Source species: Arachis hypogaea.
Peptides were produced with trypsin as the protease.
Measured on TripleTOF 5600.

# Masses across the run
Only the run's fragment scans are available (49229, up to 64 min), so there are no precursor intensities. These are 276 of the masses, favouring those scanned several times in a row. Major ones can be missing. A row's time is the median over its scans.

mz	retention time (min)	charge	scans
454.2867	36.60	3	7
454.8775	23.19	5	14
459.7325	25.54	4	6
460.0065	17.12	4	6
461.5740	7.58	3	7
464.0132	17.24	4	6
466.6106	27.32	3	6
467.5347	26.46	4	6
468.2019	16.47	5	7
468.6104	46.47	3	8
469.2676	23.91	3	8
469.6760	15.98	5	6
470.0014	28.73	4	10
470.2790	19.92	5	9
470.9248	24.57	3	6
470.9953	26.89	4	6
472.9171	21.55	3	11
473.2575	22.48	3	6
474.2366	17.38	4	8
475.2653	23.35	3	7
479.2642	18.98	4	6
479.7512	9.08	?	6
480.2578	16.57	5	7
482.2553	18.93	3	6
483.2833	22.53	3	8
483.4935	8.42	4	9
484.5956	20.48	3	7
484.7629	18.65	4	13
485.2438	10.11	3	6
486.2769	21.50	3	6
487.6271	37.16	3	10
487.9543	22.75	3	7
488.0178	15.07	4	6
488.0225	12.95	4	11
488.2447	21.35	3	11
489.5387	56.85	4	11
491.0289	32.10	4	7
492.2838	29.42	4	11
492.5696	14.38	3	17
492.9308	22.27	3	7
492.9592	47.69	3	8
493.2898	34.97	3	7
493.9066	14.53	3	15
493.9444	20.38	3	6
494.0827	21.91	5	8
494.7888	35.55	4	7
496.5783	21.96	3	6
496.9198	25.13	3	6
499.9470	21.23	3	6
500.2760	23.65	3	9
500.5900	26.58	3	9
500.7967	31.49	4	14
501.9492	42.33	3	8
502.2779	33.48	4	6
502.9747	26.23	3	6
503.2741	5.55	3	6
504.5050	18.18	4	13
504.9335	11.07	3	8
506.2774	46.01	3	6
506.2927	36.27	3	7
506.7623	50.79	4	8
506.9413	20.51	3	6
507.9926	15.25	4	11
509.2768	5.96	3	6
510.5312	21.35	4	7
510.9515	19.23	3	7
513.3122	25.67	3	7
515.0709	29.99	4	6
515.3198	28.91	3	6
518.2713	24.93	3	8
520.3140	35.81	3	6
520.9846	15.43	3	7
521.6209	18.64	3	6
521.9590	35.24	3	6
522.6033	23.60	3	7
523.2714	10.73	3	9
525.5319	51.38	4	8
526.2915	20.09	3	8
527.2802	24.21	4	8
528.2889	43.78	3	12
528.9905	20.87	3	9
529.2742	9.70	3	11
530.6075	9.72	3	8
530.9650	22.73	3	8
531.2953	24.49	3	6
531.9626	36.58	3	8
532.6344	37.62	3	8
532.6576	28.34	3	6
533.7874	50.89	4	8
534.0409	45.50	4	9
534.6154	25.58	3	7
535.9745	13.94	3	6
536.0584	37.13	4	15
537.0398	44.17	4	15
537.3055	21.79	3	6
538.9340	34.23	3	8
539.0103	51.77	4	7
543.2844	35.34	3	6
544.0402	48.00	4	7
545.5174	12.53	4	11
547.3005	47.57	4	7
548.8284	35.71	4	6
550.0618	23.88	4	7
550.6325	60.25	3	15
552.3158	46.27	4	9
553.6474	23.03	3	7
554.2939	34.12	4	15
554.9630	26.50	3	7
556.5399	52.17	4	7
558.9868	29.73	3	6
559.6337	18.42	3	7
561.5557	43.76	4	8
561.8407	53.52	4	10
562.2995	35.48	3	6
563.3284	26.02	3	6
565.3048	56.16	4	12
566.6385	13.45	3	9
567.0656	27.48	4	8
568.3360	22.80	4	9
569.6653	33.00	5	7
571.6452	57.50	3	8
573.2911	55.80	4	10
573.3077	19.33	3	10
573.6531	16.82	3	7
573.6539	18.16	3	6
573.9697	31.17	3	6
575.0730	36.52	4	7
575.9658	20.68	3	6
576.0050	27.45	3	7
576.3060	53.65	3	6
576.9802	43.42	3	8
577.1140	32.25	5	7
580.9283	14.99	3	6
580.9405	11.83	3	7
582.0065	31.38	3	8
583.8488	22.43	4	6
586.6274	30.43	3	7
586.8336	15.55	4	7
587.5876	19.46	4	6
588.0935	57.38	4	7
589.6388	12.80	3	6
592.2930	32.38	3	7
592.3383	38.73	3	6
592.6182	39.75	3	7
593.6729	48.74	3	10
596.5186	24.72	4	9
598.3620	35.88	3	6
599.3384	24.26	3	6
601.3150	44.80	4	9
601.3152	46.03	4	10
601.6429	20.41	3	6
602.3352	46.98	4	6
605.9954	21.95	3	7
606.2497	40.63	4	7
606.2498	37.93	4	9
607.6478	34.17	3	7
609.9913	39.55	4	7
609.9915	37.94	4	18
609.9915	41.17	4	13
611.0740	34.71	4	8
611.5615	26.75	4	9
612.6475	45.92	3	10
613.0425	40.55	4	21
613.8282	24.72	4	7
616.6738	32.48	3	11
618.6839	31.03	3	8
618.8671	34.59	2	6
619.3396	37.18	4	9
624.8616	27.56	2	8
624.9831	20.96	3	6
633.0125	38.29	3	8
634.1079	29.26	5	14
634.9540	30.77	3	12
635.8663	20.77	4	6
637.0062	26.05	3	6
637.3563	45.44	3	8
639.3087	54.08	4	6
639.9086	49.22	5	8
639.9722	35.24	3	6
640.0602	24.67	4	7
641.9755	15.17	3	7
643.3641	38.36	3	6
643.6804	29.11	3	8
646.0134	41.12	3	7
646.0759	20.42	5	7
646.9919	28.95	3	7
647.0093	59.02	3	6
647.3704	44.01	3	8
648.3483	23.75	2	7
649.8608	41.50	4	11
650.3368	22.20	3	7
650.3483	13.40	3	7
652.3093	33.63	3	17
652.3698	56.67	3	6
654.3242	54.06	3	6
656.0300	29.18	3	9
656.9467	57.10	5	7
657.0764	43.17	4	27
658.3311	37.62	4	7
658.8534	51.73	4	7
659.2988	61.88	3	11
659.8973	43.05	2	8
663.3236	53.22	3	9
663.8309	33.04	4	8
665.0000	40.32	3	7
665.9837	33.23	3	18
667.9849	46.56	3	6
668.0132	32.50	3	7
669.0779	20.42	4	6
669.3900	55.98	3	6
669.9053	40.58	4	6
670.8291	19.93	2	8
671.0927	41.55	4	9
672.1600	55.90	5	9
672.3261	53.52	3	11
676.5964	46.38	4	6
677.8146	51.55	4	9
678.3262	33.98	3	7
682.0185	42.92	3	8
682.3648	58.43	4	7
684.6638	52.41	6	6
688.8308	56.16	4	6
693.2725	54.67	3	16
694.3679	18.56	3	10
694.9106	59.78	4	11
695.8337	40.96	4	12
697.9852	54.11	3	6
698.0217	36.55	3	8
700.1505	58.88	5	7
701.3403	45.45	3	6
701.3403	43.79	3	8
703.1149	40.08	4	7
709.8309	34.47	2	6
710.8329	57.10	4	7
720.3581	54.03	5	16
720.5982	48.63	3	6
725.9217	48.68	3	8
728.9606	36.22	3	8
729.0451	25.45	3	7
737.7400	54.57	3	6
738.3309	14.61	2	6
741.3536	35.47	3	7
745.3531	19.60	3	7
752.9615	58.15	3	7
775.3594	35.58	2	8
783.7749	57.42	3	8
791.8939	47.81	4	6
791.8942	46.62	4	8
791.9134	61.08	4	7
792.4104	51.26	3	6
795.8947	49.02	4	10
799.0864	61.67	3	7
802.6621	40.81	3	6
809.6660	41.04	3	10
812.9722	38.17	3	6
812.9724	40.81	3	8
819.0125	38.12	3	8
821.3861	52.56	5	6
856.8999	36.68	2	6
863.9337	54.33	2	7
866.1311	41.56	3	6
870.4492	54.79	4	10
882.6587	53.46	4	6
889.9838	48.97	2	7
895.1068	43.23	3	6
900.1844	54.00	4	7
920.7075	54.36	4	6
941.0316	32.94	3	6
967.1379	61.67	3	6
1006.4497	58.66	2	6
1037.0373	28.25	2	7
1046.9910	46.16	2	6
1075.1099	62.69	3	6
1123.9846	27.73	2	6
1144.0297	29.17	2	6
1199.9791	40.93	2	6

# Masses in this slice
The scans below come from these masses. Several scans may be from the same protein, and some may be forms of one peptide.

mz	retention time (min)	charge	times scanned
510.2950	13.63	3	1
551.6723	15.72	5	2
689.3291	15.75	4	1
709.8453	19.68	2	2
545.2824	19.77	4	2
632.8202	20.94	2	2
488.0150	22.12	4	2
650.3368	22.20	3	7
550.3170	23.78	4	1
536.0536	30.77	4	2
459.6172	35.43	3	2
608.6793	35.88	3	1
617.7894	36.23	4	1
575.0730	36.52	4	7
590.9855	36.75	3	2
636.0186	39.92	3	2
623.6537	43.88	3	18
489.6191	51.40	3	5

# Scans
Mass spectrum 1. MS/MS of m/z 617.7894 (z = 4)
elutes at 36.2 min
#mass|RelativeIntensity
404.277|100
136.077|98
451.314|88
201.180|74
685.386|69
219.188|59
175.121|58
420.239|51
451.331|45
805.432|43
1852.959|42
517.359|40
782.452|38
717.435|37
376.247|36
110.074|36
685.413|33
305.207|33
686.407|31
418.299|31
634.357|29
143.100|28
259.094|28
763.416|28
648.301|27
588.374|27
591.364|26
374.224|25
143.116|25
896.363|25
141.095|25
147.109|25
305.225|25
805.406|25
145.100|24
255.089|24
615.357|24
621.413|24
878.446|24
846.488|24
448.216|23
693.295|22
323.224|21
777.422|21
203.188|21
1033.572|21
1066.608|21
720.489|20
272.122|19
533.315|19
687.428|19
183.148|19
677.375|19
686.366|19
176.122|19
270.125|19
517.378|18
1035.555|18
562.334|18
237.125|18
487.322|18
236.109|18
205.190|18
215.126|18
First choice: (itraq8)-VLAEQYGITEYGFDEGSER picked at isotope +1
Chance of being right: 0.55
Not ruled out: (itraq8)-VLAEQ(deam)YGITEYGFDEGSER (confidence 0.30)
Either deamidation, or the instrument picked a heavier isotope.
Source protein: PRISE-like Rossmann-fold domain-containing protein (Ahy_A05g022481, A0A445D0U4)
Annotation for the first candidate:
448.216  y4
896.363  y8
404.277  b1 +(itraq8)-V
517.359  b2 +L
717.435  b4 +AE
693.295  y12-NH3(2+)
136.077  imm Y
305.207  whole tag

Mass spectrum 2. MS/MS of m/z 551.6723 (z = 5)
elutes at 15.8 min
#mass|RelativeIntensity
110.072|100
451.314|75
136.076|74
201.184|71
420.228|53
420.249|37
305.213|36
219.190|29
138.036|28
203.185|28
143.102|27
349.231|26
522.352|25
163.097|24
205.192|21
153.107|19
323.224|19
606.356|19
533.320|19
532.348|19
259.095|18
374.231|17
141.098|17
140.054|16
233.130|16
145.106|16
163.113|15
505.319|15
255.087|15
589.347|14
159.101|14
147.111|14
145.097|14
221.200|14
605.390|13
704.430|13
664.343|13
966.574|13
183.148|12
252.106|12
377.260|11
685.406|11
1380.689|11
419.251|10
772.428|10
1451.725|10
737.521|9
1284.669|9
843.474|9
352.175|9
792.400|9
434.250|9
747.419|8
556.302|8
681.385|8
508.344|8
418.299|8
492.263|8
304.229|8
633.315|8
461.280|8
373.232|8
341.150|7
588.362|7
First choice: (itraq8)-DIMQTVHHNAYDQDPYAK(itraq8)
Chance of being right: 0.99
Source protein: Protein argonaute (Ahy_A05g022602, A0A445D151)
Annotation:
451.314  y1 +K(itraq8)
522.352  y2 +A
685.406  y3 +Y
533.320  b2 +(itraq8)-DI
1380.689  b9
1451.725  b10 +A
556.302  b7-H2O(2+)
505.319  a2
110.072  imm H
136.076  imm Y
305.213  whole tag

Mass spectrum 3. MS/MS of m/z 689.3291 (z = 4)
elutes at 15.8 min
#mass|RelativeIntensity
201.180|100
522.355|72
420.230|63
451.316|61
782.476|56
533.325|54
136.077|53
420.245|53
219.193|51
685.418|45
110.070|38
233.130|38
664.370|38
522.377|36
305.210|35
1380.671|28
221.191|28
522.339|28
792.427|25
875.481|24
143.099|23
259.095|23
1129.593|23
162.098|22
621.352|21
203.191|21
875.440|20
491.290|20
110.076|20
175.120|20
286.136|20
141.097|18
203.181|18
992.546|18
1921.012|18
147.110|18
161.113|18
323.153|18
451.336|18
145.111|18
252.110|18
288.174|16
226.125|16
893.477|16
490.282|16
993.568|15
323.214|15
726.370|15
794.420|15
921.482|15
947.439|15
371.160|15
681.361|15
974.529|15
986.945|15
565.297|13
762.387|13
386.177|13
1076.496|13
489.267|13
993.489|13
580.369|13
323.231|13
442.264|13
Same neutral mass as scan 2, at another charge and at about the same time. The peaks in common include scan 2's b2, b9, y1, y2 and y3.
First choice: (itraq8)-DIMQTVHHNAYDQDPYAK(itraq8)
Chance of being right: 0.99
Source protein: Protein argonaute (Ahy_A05g022602, A0A445D151)
Annotation:
451.316  y1 +K(itraq8)
522.355  y2 +A
685.418  y3 +Y
782.476  y4 +P
420.245  b1 +(itraq8)-D
533.325  b2 +I
664.370  b3 +M
792.427  b4 +Q
893.477  b5 +T
992.546  b6 +V
1129.593  b7 +H
565.297  b7(2+)
1380.671  b9 +HN
726.370  b10(2+) +A
986.945  b14(2+)
875.440  b5-H2O
974.529  b6-H2O
110.070  imm H
136.077  imm Y
305.210  whole tag

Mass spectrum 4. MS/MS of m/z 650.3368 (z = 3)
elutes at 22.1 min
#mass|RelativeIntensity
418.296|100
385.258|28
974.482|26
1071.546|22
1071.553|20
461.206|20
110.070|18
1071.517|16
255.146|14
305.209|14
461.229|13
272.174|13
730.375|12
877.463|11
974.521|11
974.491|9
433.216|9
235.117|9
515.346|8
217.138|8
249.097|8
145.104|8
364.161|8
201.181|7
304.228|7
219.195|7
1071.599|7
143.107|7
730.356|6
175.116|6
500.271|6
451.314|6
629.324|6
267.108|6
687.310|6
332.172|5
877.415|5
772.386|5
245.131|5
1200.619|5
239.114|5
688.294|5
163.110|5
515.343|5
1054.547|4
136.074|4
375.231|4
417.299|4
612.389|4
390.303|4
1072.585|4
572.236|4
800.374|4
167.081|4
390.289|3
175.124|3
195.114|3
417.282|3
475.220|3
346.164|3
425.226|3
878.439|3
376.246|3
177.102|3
First choice: (itraq8)-IPPHEPPFTEDLPR
Chance of being right: 0.99
Source protein: PRISE-like Rossmann-fold domain-containing protein (Ahy_A05g022481, A0A445D0U4)
Annotation:
175.116  y1 +R
272.174  y2 +P
385.258  y3 +L
500.271  y4 +D
629.324  y5 +E
730.375  y6 +T
877.463  y7 +F
974.491  y8 +P
1071.546  y9 +P
1200.619  y10 +E
418.296  b1 +(itraq8)-I
515.346  b2 +P
612.389  b3 +P
375.231  b4(2+) +H
1072.585  b7 +EPP
255.146  y2-NH3
1054.547  y9-NH3
390.303  a1
195.114  internal PP
235.117  internal PH
239.114  internal HE-CO
245.131  internal PF
249.097  internal HE-H2O
267.108  internal HE
332.172  internal PPH
364.161  internal PHE
461.206  internal PPHE
475.220  internal PFTE
110.070  imm H
305.209  whole tag

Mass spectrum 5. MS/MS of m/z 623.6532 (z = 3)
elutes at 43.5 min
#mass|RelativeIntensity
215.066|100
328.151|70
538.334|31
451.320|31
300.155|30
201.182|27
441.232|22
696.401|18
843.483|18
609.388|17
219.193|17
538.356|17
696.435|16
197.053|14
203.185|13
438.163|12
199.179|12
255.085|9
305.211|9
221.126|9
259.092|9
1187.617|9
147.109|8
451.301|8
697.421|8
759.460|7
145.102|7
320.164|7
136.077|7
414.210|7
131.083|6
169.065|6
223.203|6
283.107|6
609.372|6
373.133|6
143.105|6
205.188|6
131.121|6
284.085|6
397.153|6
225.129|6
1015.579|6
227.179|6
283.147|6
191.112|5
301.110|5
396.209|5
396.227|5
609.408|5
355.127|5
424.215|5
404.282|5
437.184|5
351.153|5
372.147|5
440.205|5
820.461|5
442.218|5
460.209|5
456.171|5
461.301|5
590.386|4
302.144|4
First choice: unknown

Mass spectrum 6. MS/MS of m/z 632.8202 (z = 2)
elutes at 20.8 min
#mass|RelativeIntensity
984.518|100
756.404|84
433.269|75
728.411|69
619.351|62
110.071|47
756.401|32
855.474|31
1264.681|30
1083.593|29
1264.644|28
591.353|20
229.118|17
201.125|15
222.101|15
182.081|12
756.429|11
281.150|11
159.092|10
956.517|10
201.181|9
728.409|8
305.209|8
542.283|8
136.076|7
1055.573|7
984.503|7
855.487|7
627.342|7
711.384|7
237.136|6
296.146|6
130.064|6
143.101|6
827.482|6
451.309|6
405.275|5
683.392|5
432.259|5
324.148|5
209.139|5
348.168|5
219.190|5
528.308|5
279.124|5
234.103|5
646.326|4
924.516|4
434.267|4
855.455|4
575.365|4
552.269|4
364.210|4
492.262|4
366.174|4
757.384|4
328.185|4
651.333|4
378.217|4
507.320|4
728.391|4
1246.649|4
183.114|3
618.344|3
First choice: (itraq8)-QWHVEVY
Chance of being right: 0.99
Source protein: Ferredoxin--NADP reductase, chloroplastic (Ahy_B04g069861, A0A444ZDS3)
Annotation:
182.081  y1 +Y
281.150  y2 +V
646.326  y5 +HVE
433.269  b1 +(itraq8)-Q
619.351  b2 +W
756.404  b3 +H
855.474  b4 +V
984.518  b5 +E
1083.593  b6 +V
405.275  a1
591.353  a2
728.411  a3
827.482  a4
956.517  a5
1264.644  parent
201.125  internal VE-CO
209.139  internal HV-CO
229.118  internal VE
237.136  internal HV
296.146  internal WH-CO
324.148  internal WH
328.185  internal VEV
348.168  internal HVE-H2O
366.174  internal HVE
110.071  imm H
136.076  imm Y
159.092  imm W
305.209  whole tag
434.267  b1 M+1

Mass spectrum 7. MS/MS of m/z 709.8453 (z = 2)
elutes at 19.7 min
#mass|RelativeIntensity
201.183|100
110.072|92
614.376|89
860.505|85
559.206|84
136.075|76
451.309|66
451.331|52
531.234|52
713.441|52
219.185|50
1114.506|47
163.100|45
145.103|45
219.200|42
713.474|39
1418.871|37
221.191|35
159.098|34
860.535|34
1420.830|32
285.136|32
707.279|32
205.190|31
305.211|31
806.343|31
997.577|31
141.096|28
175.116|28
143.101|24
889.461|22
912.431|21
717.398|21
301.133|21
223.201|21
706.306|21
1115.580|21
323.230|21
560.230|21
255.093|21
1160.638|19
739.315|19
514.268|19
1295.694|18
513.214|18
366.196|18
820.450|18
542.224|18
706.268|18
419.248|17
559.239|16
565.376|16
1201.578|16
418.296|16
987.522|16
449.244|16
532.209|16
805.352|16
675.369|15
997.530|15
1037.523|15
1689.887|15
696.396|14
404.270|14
First choice: (ac)-TDYHFVYK(itraq8)
Chance of being right: 0.99
Source protein: Phosducin domain-containing protein (DS421_19g652120, A0A6B9VAV7)
Annotation:
451.309  y1 +K(itraq8)
614.376  y2 +Y
713.441  y3 +V
860.505  y4 +F
997.577  y5 +H
1160.638  y6 +Y
559.206  b4
706.268  b5 +F
805.352  b6 +V
696.396  y3-NH3
110.072  imm H
136.075  imm Y
305.211  whole tag

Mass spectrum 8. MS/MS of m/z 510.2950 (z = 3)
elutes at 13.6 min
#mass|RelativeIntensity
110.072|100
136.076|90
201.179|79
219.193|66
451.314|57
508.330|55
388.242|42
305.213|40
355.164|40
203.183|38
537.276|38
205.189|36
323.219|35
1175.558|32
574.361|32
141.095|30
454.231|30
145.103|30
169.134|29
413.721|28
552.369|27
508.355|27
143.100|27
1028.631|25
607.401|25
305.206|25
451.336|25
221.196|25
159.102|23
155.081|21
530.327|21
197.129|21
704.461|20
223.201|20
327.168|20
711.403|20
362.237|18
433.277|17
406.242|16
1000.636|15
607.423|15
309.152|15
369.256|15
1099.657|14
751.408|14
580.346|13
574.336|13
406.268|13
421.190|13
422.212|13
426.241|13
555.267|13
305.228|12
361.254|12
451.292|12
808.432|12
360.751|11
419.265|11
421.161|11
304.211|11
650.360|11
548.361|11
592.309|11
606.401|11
First choice: not identified

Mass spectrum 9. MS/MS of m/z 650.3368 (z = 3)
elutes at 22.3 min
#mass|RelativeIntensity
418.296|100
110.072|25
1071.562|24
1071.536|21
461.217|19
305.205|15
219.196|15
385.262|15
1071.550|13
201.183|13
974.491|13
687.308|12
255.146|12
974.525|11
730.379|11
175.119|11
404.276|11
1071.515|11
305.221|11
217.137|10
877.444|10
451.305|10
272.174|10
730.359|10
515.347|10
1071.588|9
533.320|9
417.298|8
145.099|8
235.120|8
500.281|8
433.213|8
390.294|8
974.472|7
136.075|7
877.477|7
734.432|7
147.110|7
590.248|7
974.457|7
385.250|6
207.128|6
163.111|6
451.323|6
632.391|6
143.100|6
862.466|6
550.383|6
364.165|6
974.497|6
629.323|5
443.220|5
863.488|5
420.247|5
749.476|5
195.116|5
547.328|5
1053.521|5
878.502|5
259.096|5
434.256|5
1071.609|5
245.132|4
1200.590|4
The same precursor as scan 4 and at about the same time. Shared peaks include scan 4's y2, y3, y4, y5, y6, y7, y8 and y9.
First choice: (itraq8)-IPPHEPPFTEDLPR
Chance of being right: 0.99
Source protein: PRISE-like Rossmann-fold domain-containing protein (Ahy_A05g022481, A0A445D0U4)
Annotation:
175.119  y1 +R
272.174  y2 +P
385.262  y3 +L
500.281  y4 +D
629.323  y5 +E
730.379  y6 +T
877.444  y7 +F
974.497  y8 +P
1071.550  y9 +P
1200.590  y10 +E
418.296  b1 +(itraq8)-I
515.347  b2 +P
749.476  b4 +PH
878.502  b5 +E
255.146  y2-NH3
1053.521  y9-H2O
390.294  a1
364.165  internal PHE
461.217  internal PPHE
590.248  internal PFTED
687.308  internal PPFTED
110.072  imm H

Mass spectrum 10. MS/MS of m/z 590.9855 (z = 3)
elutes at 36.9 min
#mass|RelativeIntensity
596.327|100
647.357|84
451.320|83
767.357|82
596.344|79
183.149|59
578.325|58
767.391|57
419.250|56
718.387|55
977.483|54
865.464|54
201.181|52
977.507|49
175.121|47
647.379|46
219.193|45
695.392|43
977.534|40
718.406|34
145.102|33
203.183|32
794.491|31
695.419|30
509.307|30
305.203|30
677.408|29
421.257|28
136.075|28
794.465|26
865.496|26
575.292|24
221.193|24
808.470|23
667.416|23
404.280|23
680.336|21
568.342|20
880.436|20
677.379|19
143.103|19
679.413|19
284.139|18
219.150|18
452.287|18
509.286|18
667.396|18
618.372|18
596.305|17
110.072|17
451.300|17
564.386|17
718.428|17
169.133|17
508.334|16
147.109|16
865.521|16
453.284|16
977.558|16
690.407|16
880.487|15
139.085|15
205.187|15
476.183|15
First choice: (itraq8)-FGSVVPISGSDFVR
Chance of being right: 0.99
Source protein: Phosducin domain-containing protein (DS421_19g652120, A0A6B9VAV7)
Annotation:
175.121  y1 +R
421.257  y3 +FV
680.336  y6 +GSD
767.357  y7 +S
880.436  y8 +I
977.507  y9 +P
452.287  b1 +(itraq8)-F
509.307  b2 +G
596.327  b3 +S
695.392  b4 +V
794.465  b5 +V
578.325  b3-H2O
677.379  b4-H2O
568.342  a3
667.416  a4

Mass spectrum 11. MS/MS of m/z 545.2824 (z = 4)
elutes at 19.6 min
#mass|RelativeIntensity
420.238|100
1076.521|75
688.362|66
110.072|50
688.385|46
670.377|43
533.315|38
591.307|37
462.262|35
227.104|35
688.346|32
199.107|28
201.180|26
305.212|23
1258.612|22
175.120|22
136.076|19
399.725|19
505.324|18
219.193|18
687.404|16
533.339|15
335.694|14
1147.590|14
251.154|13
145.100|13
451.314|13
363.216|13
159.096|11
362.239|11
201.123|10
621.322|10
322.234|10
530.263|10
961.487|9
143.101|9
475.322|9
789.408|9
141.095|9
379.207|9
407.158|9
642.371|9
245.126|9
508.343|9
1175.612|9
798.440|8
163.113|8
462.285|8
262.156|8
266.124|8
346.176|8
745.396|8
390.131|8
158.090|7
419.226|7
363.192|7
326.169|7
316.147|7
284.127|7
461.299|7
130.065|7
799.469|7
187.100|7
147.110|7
First choice: (itraq8)-DLHQYDVTITPEVTSR
Chance of being right: 0.99
Source protein: Protein argonaute (Ahy_A05g022602, A0A445D151)
Annotation:
175.120  y1 +R
262.156  y2 +S
363.192  y3 +T
462.262  y4 +V
591.307  y5 +E
688.362  y6 +P
789.408  y7 +T
420.238  b1 +(itraq8)-D
533.315  b2 +L
670.377  b3 +H
335.694  b3(2+)
798.440  b4 +Q
399.725  b4(2+)
961.487  b5 +Y
1076.521  b6 +D
1175.612  b7 +V
158.090  y1-NH3
245.126  y2-NH3
346.176  y3-NH3
530.263  b6-NH3(2+)
1258.612  b8-H2O
505.324  a2
642.371  a3
1147.590  a7
199.107  internal TP
201.123  internal VT
227.104  internal PE
251.154  internal LH
266.124  internal HQ
316.147  internal DVT
326.169  internal PEV
379.207  internal LHQ
407.158  internal QYD
110.072  imm H
136.076  imm Y
305.212  whole tag

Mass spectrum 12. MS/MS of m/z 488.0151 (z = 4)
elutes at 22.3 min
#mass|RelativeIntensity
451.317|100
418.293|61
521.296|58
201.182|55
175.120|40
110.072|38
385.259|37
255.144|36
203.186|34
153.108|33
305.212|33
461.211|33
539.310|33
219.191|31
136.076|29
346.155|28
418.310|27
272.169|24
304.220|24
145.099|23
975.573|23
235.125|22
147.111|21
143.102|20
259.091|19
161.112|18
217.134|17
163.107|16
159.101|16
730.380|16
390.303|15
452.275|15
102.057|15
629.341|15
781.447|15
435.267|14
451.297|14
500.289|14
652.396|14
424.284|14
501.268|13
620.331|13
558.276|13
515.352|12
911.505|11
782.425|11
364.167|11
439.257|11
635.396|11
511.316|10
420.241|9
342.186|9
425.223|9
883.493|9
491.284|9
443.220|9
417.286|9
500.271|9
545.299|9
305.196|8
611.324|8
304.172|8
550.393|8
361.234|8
Same neutral mass as scan 4, in a different charge state and at about the same time. Shared peaks include scan 4's b1, b2, y1, y2, y3 and y6.
First choice: (itraq8)-IPPHEPPFTEDLPR
Chance of being right: 0.99
Source protein: PRISE-like Rossmann-fold domain-containing protein (Ahy_A05g022481, A0A445D0U4)
Annotation:
175.120  y1 +R
272.169  y2 +P
385.259  y3 +L
500.289  y4 +D
629.341  y5 +E
730.380  y6 +T
418.293  b1 +(itraq8)-I
515.352  b2 +P
975.573  b6
255.144  y2-NH3
611.324  y5-H2O
390.303  a1
342.186  internal PPF
346.155  internal PHE-H2O
364.167  internal PHE
461.211  internal PPHE
558.276  internal PPHEP
102.057  imm E
110.072  imm H
305.212  whole tag

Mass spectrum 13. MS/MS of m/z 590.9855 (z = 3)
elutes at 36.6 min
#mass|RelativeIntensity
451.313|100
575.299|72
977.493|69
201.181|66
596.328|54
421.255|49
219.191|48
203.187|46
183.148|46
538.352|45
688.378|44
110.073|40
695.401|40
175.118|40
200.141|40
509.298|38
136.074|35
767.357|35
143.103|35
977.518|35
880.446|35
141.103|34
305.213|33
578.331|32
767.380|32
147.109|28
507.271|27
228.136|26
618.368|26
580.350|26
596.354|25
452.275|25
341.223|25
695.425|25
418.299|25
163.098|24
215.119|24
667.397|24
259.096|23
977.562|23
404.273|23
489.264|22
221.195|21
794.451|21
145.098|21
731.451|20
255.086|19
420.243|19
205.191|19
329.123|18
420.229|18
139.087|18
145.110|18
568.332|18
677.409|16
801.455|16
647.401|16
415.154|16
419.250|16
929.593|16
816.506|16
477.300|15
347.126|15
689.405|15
The same precursor as scan 10 and at about the same time. The peaks in common include scan 10's b2, b3, b4, b5, y1, y3, y8 and y9.
First choice: (itraq8)-FGSVVPISGSDFVR
Chance of being right: 0.99
Source protein: Phosducin domain-containing protein (DS421_19g652120, A0A6B9VAV7)
Annotation:
175.118  y1 +R
421.255  y3 +FV
767.380  y7
880.446  y8 +I
977.493  y9 +P
489.264  y9(2+)
452.275  b1 +(itraq8)-F
509.298  b2 +G
596.328  b3 +S
695.401  b4 +V
794.451  b5 +V
578.331  b3-H2O
568.332  a3
667.397  a4
305.213  whole tag

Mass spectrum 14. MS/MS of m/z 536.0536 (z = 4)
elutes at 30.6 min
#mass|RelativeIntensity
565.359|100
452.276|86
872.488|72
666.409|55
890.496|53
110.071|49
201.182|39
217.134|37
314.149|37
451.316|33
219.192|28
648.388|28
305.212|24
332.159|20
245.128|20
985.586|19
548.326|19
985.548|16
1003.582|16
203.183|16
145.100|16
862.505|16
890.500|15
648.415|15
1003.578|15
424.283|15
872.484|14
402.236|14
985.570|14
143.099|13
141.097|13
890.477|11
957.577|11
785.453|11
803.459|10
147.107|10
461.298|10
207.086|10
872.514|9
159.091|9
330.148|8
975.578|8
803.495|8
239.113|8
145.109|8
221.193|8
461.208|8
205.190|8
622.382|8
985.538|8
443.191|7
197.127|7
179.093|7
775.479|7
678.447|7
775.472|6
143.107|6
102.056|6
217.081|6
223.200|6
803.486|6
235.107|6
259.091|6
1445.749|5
First choice: (itraq8)-FITHSIPFSEINK(itraq8)
Chance of being right: 0.98
Source protein: Alcohol dehydrogenase 1 (Ahy_B08g094338, A0A444Y8L6)
Annotation:
451.316  y1 +K(itraq8)
678.447  y3 +IN
452.276  b1 +(itraq8)-F
565.359  b2 +I
666.409  b3 +T
803.459  b4 +H
402.236  b4(2+)
890.500  b5 +S
1003.582  b6 +I
548.326  y2-NH3
648.415  b3-H2O
785.453  b4-H2O
872.488  b5-H2O
985.570  b6-H2O
1445.749  b10-H2O
424.283  a1
775.472  a4
862.505  a5
975.578  a6
217.081  internal SE
217.134  internal PF-CO
235.107  internal FS
239.113  internal TH
245.128  internal PF
314.149  internal PFS-H2O
332.159  internal PFS
461.208  internal PFSE
102.056  imm E
110.071  imm H
305.212  whole tag

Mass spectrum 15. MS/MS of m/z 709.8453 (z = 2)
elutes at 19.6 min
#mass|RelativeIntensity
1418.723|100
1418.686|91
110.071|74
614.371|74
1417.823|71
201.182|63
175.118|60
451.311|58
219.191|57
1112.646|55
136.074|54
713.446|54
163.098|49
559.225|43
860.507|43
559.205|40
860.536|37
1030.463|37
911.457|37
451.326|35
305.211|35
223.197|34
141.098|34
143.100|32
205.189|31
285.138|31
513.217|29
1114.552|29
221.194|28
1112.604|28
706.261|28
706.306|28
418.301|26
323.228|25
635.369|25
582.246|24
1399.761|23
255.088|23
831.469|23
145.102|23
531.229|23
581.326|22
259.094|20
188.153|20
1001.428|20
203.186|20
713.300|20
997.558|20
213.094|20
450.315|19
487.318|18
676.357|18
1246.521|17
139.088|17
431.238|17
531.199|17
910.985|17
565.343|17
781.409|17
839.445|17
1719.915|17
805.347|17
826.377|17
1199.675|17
Same precursor as scan 7 and at about the same time. The peaks in common include scan 7's b4, b5, b6, y1, y2, y3, y4 and y5.
First choice: (ac)-TDYHFVYK(itraq8)
Chance of being right: 0.99
Source protein: Phosducin domain-containing protein (DS421_19g652120, A0A6B9VAV7)
Annotation:
451.311  y1 +K(itraq8)
614.371  y2 +Y
713.446  y3 +V
860.507  y4 +F
997.558  y5 +H
259.094  b2 +(ac)-TD
559.205  b4 +YH
706.261  b5 +F
805.347  b6 +V
1418.686  parent
110.071  imm H
136.074  imm Y
305.211  whole tag

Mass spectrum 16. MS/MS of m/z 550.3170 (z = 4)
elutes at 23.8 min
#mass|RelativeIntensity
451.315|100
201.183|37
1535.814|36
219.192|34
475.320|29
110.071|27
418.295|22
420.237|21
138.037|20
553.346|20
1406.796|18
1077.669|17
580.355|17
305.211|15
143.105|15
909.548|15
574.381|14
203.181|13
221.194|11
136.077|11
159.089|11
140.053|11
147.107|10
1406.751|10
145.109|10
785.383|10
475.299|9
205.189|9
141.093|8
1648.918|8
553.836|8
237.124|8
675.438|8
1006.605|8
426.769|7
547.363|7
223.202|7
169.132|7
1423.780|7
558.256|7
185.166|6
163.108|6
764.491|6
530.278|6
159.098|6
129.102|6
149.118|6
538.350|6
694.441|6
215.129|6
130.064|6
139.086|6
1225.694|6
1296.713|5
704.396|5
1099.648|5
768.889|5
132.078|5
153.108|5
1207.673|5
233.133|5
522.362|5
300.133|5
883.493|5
First choice: (itraq8)-DK(itraq8)GPVWDEIVK(itraq8)
Chance of being right: 0.99
Source protein: PRISE-like Rossmann-fold domain-containing protein (Ahy_A05g022481, A0A445D0U4)
Annotation:
451.315  y1 +K(itraq8)
420.237  b1 +(itraq8)-D
426.769  b2(2+) +K(itraq8)
909.548  b3 +G
1006.605  b4 +P
553.346  b5(2+) +V
1406.796  b7 +WD
1535.814  b8 +E
1648.918  b9 +I
1099.648  parent(2+)
159.089  imm W
305.211  whole tag

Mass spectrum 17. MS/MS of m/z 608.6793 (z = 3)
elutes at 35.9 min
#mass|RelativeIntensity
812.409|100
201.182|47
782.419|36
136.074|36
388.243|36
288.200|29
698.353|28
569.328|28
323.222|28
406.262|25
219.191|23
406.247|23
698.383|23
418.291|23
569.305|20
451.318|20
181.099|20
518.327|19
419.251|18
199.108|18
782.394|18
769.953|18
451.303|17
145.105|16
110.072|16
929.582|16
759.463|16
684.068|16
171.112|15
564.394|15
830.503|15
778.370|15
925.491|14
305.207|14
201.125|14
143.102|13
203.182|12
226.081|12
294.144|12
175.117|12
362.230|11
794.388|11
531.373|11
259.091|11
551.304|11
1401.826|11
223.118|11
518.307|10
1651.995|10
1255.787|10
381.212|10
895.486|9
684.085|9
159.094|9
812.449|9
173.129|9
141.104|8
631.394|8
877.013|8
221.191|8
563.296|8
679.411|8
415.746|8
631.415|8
First choice: (itraq8)-NVLQAVIPN(deam)APNLR
Chance of being right: 0.50
Not ruled out: (itraq8)-NVLQAVIPNAPN(deam)LR (confidence 0.45)
The peaks do not settle the modification site.
Source protein: PRISE-like Rossmann-fold domain-containing protein (Ahy_A05g022481, A0A445D0U4)
Annotation for the first candidate:
175.117  y1 +R
288.200  y2 +L
782.419  y7
895.486  y8 +I
419.251  b1 +(itraq8)-N
518.327  b2 +V
631.415  b3 +L
759.463  b4 +Q
830.503  b5 +A
929.582  b6 +V
305.207  whole tag

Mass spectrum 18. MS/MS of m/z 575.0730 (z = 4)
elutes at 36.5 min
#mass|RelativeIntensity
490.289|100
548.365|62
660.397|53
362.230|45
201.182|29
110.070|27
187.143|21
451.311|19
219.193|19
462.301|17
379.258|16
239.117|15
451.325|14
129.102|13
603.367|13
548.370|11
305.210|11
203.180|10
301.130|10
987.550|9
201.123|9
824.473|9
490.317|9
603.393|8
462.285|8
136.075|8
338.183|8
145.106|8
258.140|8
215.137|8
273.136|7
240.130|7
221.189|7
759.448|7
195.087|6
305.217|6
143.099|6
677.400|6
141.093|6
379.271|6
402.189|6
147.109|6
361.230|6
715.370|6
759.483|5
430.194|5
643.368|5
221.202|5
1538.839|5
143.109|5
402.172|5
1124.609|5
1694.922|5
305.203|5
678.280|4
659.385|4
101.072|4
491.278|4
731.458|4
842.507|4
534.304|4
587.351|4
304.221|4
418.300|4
First choice: (itraq8)-GQIGVTLVTHYFEPK(itraq8)
Chance of being right: 0.99
Source protein: Beta-glucosidase (Ahy_B08g091286, A0A444Y206)
Annotation:
451.311  y1 +K(itraq8)
548.370  y2 +P
677.400  y3 +E
824.473  y4 +F
987.550  y5 +Y
1124.609  y6 +H
1538.839  y10
1694.922  y12 +GV
362.230  b1 +(itraq8)-G
490.289  b2 +Q
603.367  b3 +I
660.397  b4 +G
759.483  b5 +V
659.385  y3-H2O
643.368  b4-NH3
842.507  b6-H2O
462.301  a2
731.458  a5
187.143  internal TL-CO
201.123  internal VT
215.137  internal TL
240.130  internal GVT-H2O
258.140  internal GVT
273.136  internal HY-CO
301.130  internal HY
338.183  internal VTH
402.172  internal THY
101.072  imm Q
110.070  imm H
136.075  imm Y
305.210  whole tag

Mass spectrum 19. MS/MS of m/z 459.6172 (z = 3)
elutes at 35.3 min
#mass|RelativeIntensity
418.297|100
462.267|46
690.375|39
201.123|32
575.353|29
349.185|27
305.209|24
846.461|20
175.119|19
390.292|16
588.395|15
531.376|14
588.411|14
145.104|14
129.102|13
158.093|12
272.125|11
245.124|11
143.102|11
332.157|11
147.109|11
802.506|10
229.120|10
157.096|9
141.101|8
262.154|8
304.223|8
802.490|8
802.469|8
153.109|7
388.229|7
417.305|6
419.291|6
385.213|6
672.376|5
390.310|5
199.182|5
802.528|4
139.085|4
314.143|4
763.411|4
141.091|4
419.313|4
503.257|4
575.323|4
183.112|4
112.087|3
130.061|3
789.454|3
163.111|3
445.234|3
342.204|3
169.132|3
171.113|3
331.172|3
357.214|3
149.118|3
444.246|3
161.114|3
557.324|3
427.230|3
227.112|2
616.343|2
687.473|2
First choice: (itraq8)-IIGVDILSSR
Chance of being right: 0.99
Source protein: Alcohol dehydrogenase 1 (Ahy_B08g094338, A0A444Y8L6)
Annotation:
175.119  y1 +R
262.154  y2 +S
349.185  y3 +S
462.267  y4 +L
575.353  y5 +I
690.375  y6 +D
789.454  y7 +V
846.461  y8 +G
418.297  b1 +(itraq8)-I
531.376  b2 +I
588.395  b3 +G
687.473  b4 +V
802.490  b5 +D
158.093  y1-NH3
245.124  y2-NH3
331.172  y3-H2O
332.157  y3-NH3
444.246  y4-H2O
445.234  y4-NH3
557.324  y5-H2O
672.376  y6-H2O
390.310  a1
129.102  internal GV-CO
157.096  internal GV
171.113  internal IG
183.112  internal LS-H2O
201.123  internal LS
229.120  internal DI
272.125  internal GVD
342.204  internal DIL
385.213  internal IGVD
112.087  imm R-NH3
305.209  whole tag

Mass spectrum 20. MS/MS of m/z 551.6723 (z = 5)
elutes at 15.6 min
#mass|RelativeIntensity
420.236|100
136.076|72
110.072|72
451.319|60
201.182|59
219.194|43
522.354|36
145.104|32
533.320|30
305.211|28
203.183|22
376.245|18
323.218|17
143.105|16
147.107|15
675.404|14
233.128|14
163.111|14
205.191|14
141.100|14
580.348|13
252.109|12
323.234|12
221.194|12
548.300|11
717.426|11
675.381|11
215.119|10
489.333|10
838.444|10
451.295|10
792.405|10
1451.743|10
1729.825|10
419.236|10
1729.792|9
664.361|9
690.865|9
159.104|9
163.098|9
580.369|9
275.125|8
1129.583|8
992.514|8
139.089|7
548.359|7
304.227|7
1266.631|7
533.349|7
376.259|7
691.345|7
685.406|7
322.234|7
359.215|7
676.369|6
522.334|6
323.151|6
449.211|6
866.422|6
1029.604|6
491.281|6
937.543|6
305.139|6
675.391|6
Same precursor as scan 2 and at about the same time. Shared peaks include scan 2's b2, b10, y1, y2 and y3.
First choice: (itraq8)-DIMQTVHHNAYDQDPYAK(itraq8)
Chance of being right: 0.99
Source protein: Protein argonaute (Ahy_A05g022602, A0A445D151)
Annotation:
451.319  y1 +K(itraq8)
522.354  y2 +A
685.406  y3 +Y
420.236  b1 +(itraq8)-D
533.320  b2 +I
664.361  b3 +M
792.405  b4 +Q
992.514  b6 +TV
1129.583  b7 +H
1266.631  b8 +H
690.865  b9(2+) +N
1451.743  b10 +A
1729.825  b12 +YD
252.109  internal HN
275.125  internal HH
110.072  imm H
136.076  imm Y
305.211  whole tag

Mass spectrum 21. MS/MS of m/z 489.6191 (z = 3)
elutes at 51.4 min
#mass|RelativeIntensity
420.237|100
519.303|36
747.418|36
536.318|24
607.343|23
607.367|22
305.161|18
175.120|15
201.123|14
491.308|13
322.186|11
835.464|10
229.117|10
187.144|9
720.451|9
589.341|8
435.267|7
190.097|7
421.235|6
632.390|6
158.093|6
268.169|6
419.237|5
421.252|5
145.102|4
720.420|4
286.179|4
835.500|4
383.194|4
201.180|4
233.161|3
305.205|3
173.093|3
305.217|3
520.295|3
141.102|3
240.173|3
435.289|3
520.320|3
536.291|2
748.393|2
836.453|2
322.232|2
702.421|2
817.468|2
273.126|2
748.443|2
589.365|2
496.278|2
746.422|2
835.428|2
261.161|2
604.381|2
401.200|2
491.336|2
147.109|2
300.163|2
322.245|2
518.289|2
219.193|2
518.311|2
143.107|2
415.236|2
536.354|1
First choice: (itraq8)-DVLDIATIFR
Chance of being right: 0.99
Source protein: ACT domain-containing protein (Ahy_A03g010705, A0A445DN93)
Annotation:
175.120  y1 +R
322.186  y2 +F
435.267  y3 +I
536.318  y4 +T
607.367  y5 +A
720.451  y6 +I
835.464  y7 +D
420.237  b1 +(itraq8)-D
519.303  b2 +V
632.390  b3 +L
747.418  b4 +D
158.093  y1-NH3
305.161  y2-NH3
518.311  y4-H2O
589.341  y5-H2O
702.421  y6-H2O
817.468  y7-H2O
491.308  a2
604.381  a3
173.093  internal AT
201.123  internal LD-CO
229.117  internal LD
233.161  internal IF-CO
261.161  internal IF
268.169  internal IAT-H2O
286.179  internal IAT
401.200  internal DIAT
305.217  whole tag
421.235  b1 M+1
836.453  y7 M+1

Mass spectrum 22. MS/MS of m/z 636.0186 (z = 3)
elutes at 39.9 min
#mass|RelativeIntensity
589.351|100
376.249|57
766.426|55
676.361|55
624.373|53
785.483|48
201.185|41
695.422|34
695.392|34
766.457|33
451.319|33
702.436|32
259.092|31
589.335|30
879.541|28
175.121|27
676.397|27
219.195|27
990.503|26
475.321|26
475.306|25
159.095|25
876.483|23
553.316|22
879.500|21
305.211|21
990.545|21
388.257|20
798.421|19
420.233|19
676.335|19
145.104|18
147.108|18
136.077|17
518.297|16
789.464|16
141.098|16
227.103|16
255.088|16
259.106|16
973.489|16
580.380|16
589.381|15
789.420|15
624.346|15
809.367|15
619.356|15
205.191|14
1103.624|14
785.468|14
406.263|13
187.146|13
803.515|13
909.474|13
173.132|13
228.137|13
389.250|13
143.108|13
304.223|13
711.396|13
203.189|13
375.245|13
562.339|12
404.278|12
First choice: (itraq8)-AVNITINSIGTELTR
Chance of being right: 0.99
Source protein: V-type proton ATPase subunit (Ahy_A04g017692, A0A444ZQB2)
Annotation:
175.121  y1 +R
389.250  y3 +LT
518.297  y4 +E
619.356  y5 +T
676.361  y6 +G
789.464  y7 +I
876.483  y8 +S
990.503  y9 +N
1103.624  y10 +I
376.249  b1 +(itraq8)-A
475.321  b2 +V
589.351  b3 +N
702.436  b4 +I
803.515  b5 +T
973.489  y9-NH3
785.483  b5-H2O
305.211  whole tag

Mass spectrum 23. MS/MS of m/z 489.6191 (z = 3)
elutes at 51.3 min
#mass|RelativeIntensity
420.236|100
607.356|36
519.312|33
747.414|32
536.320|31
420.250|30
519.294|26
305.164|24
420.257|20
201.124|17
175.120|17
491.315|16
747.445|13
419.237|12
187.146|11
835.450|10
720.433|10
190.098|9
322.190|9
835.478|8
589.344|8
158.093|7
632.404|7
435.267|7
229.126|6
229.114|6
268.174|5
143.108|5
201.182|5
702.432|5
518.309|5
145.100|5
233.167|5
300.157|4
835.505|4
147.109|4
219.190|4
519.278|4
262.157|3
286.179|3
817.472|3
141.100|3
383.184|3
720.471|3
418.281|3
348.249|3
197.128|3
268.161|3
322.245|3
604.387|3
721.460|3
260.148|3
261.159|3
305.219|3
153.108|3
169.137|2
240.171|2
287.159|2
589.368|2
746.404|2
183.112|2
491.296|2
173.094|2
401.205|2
The same precursor as scan 21 and at about the same time. The peaks in common include scan 21's b3, b4, y1, y2, y3, y4, y5 and y7.
First choice: (itraq8)-DVLDIATIFR
Chance of being right: 0.99
Source protein: ACT domain-containing protein (Ahy_A03g010705, A0A445DN93)
Annotation:
175.120  y1 +R
322.190  y2 +F
435.267  y3 +I
536.320  y4 +T
607.356  y5 +A
720.433  y6 +I
835.478  y7 +D
420.236  b1 +(itraq8)-D
519.312  b2 +V
632.404  b3 +L
747.414  b4 +D
158.093  y1-NH3
305.164  y2-NH3
518.309  y4-H2O
519.294  y4-NH3
260.148  y4-NH3(2+)
589.344  y5-H2O
702.432  y6-H2O
817.472  y7-H2O
491.315  a2
604.387  a3
145.100  internal AT-CO
173.094  internal AT
201.124  internal LD-CO
229.114  internal LD
233.167  internal IF-CO
261.159  internal IF
268.161  internal IAT-H2O
286.179  internal IAT
300.157  internal DIA
401.205  internal DIAT

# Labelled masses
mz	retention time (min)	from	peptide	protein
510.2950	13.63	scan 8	no label	-
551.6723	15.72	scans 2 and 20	(itraq8)-DIMQTVHHNAYDQDPYAK(itraq8)	Protein argonaute (A0A445D151)
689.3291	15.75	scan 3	(itraq8)-DIMQTVHHNAYDQDPYAK(itraq8)	Protein argonaute (A0A445D151)
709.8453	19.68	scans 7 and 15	(ac)-TDYHFVYK(itraq8)	Phosducin domain-containing protein (A0A6B9VAV7)
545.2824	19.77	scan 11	(itraq8)-DLHQYDVTITPEVTSR	Protein argonaute (A0A445D151)
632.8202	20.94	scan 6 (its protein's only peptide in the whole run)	(itraq8)-QWHVEVY	Ferredoxin--NADP reductase, chloroplastic (A0A444ZDS3) (rests on one peptide)
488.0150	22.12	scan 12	(itraq8)-IPPHEPPFTEDLPR	PRISE-like Rossmann-fold domain-containing protein (A0A445D0U4)
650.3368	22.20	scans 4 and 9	(itraq8)-IPPHEPPFTEDLPR	PRISE-like Rossmann-fold domain-containing protein (A0A445D0U4)
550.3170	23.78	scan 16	(itraq8)-DK(itraq8)GPVWDEIVK(itraq8)	PRISE-like Rossmann-fold domain-containing protein (A0A445D0U4)
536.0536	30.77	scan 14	(itraq8)-FITHSIPFSEINK(itraq8)	Alcohol dehydrogenase 1 (A0A444Y8L6)
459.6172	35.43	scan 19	(itraq8)-IIGVDILSSR	Alcohol dehydrogenase 1 (A0A444Y8L6)
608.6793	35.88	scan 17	(itraq8)-NVLQAVIPN(deam)APNLR (site uncertain)	PRISE-like Rossmann-fold domain-containing protein (A0A445D0U4)
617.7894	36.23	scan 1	(itraq8)-VLAEQYGITEYGFDEGSER picked at isotope +1 (uncertain)	PRISE-like Rossmann-fold domain-containing protein (A0A445D0U4)
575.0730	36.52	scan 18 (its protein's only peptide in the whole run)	(itraq8)-GQIGVTLVTHYFEPK(itraq8)	Beta-glucosidase (A0A444Y206) (rests on one peptide)
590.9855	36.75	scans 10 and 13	(itraq8)-FGSVVPISGSDFVR	Phosducin domain-containing protein (A0A6B9VAV7)
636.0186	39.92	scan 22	(itraq8)-AVNITINSIGTELTR	V-type proton ATPase subunit (A0A444ZQB2)
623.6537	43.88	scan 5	no label	-
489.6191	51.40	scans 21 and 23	(itraq8)-DVLDIATIFR	ACT domain-containing protein (A0A445DN93)

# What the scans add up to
- Scans 1, 4, 9, 12, 16 and 17: 4 peptides of PRISE-like Rossmann-fold domain-containing protein (Ahy_A05g022481, A0A445D0U4). These scans cover residues 158-171, 192-205, 323-341 and 350-360 of its 458 residues.
- Scans 2, 3, 11 and 20: 2 peptides of Protein argonaute (Ahy_A05g022602, A0A445D151). These scans cover residues 217-232 and 541-558 of its 1057 residues.
- Scans 7, 10, 13 and 15: 2 peptides of Phosducin domain-containing protein (DS421_19g652120, A0A6B9VAV7). These scans cover residues 2-9 and 97-110 of its 251 residues.
- Scans 14 and 19: 2 peptides of Alcohol dehydrogenase 1 (Ahy_B08g094338, A0A444Y8L6). These scans cover residues 225-234 and 351-363 of its 382 residues.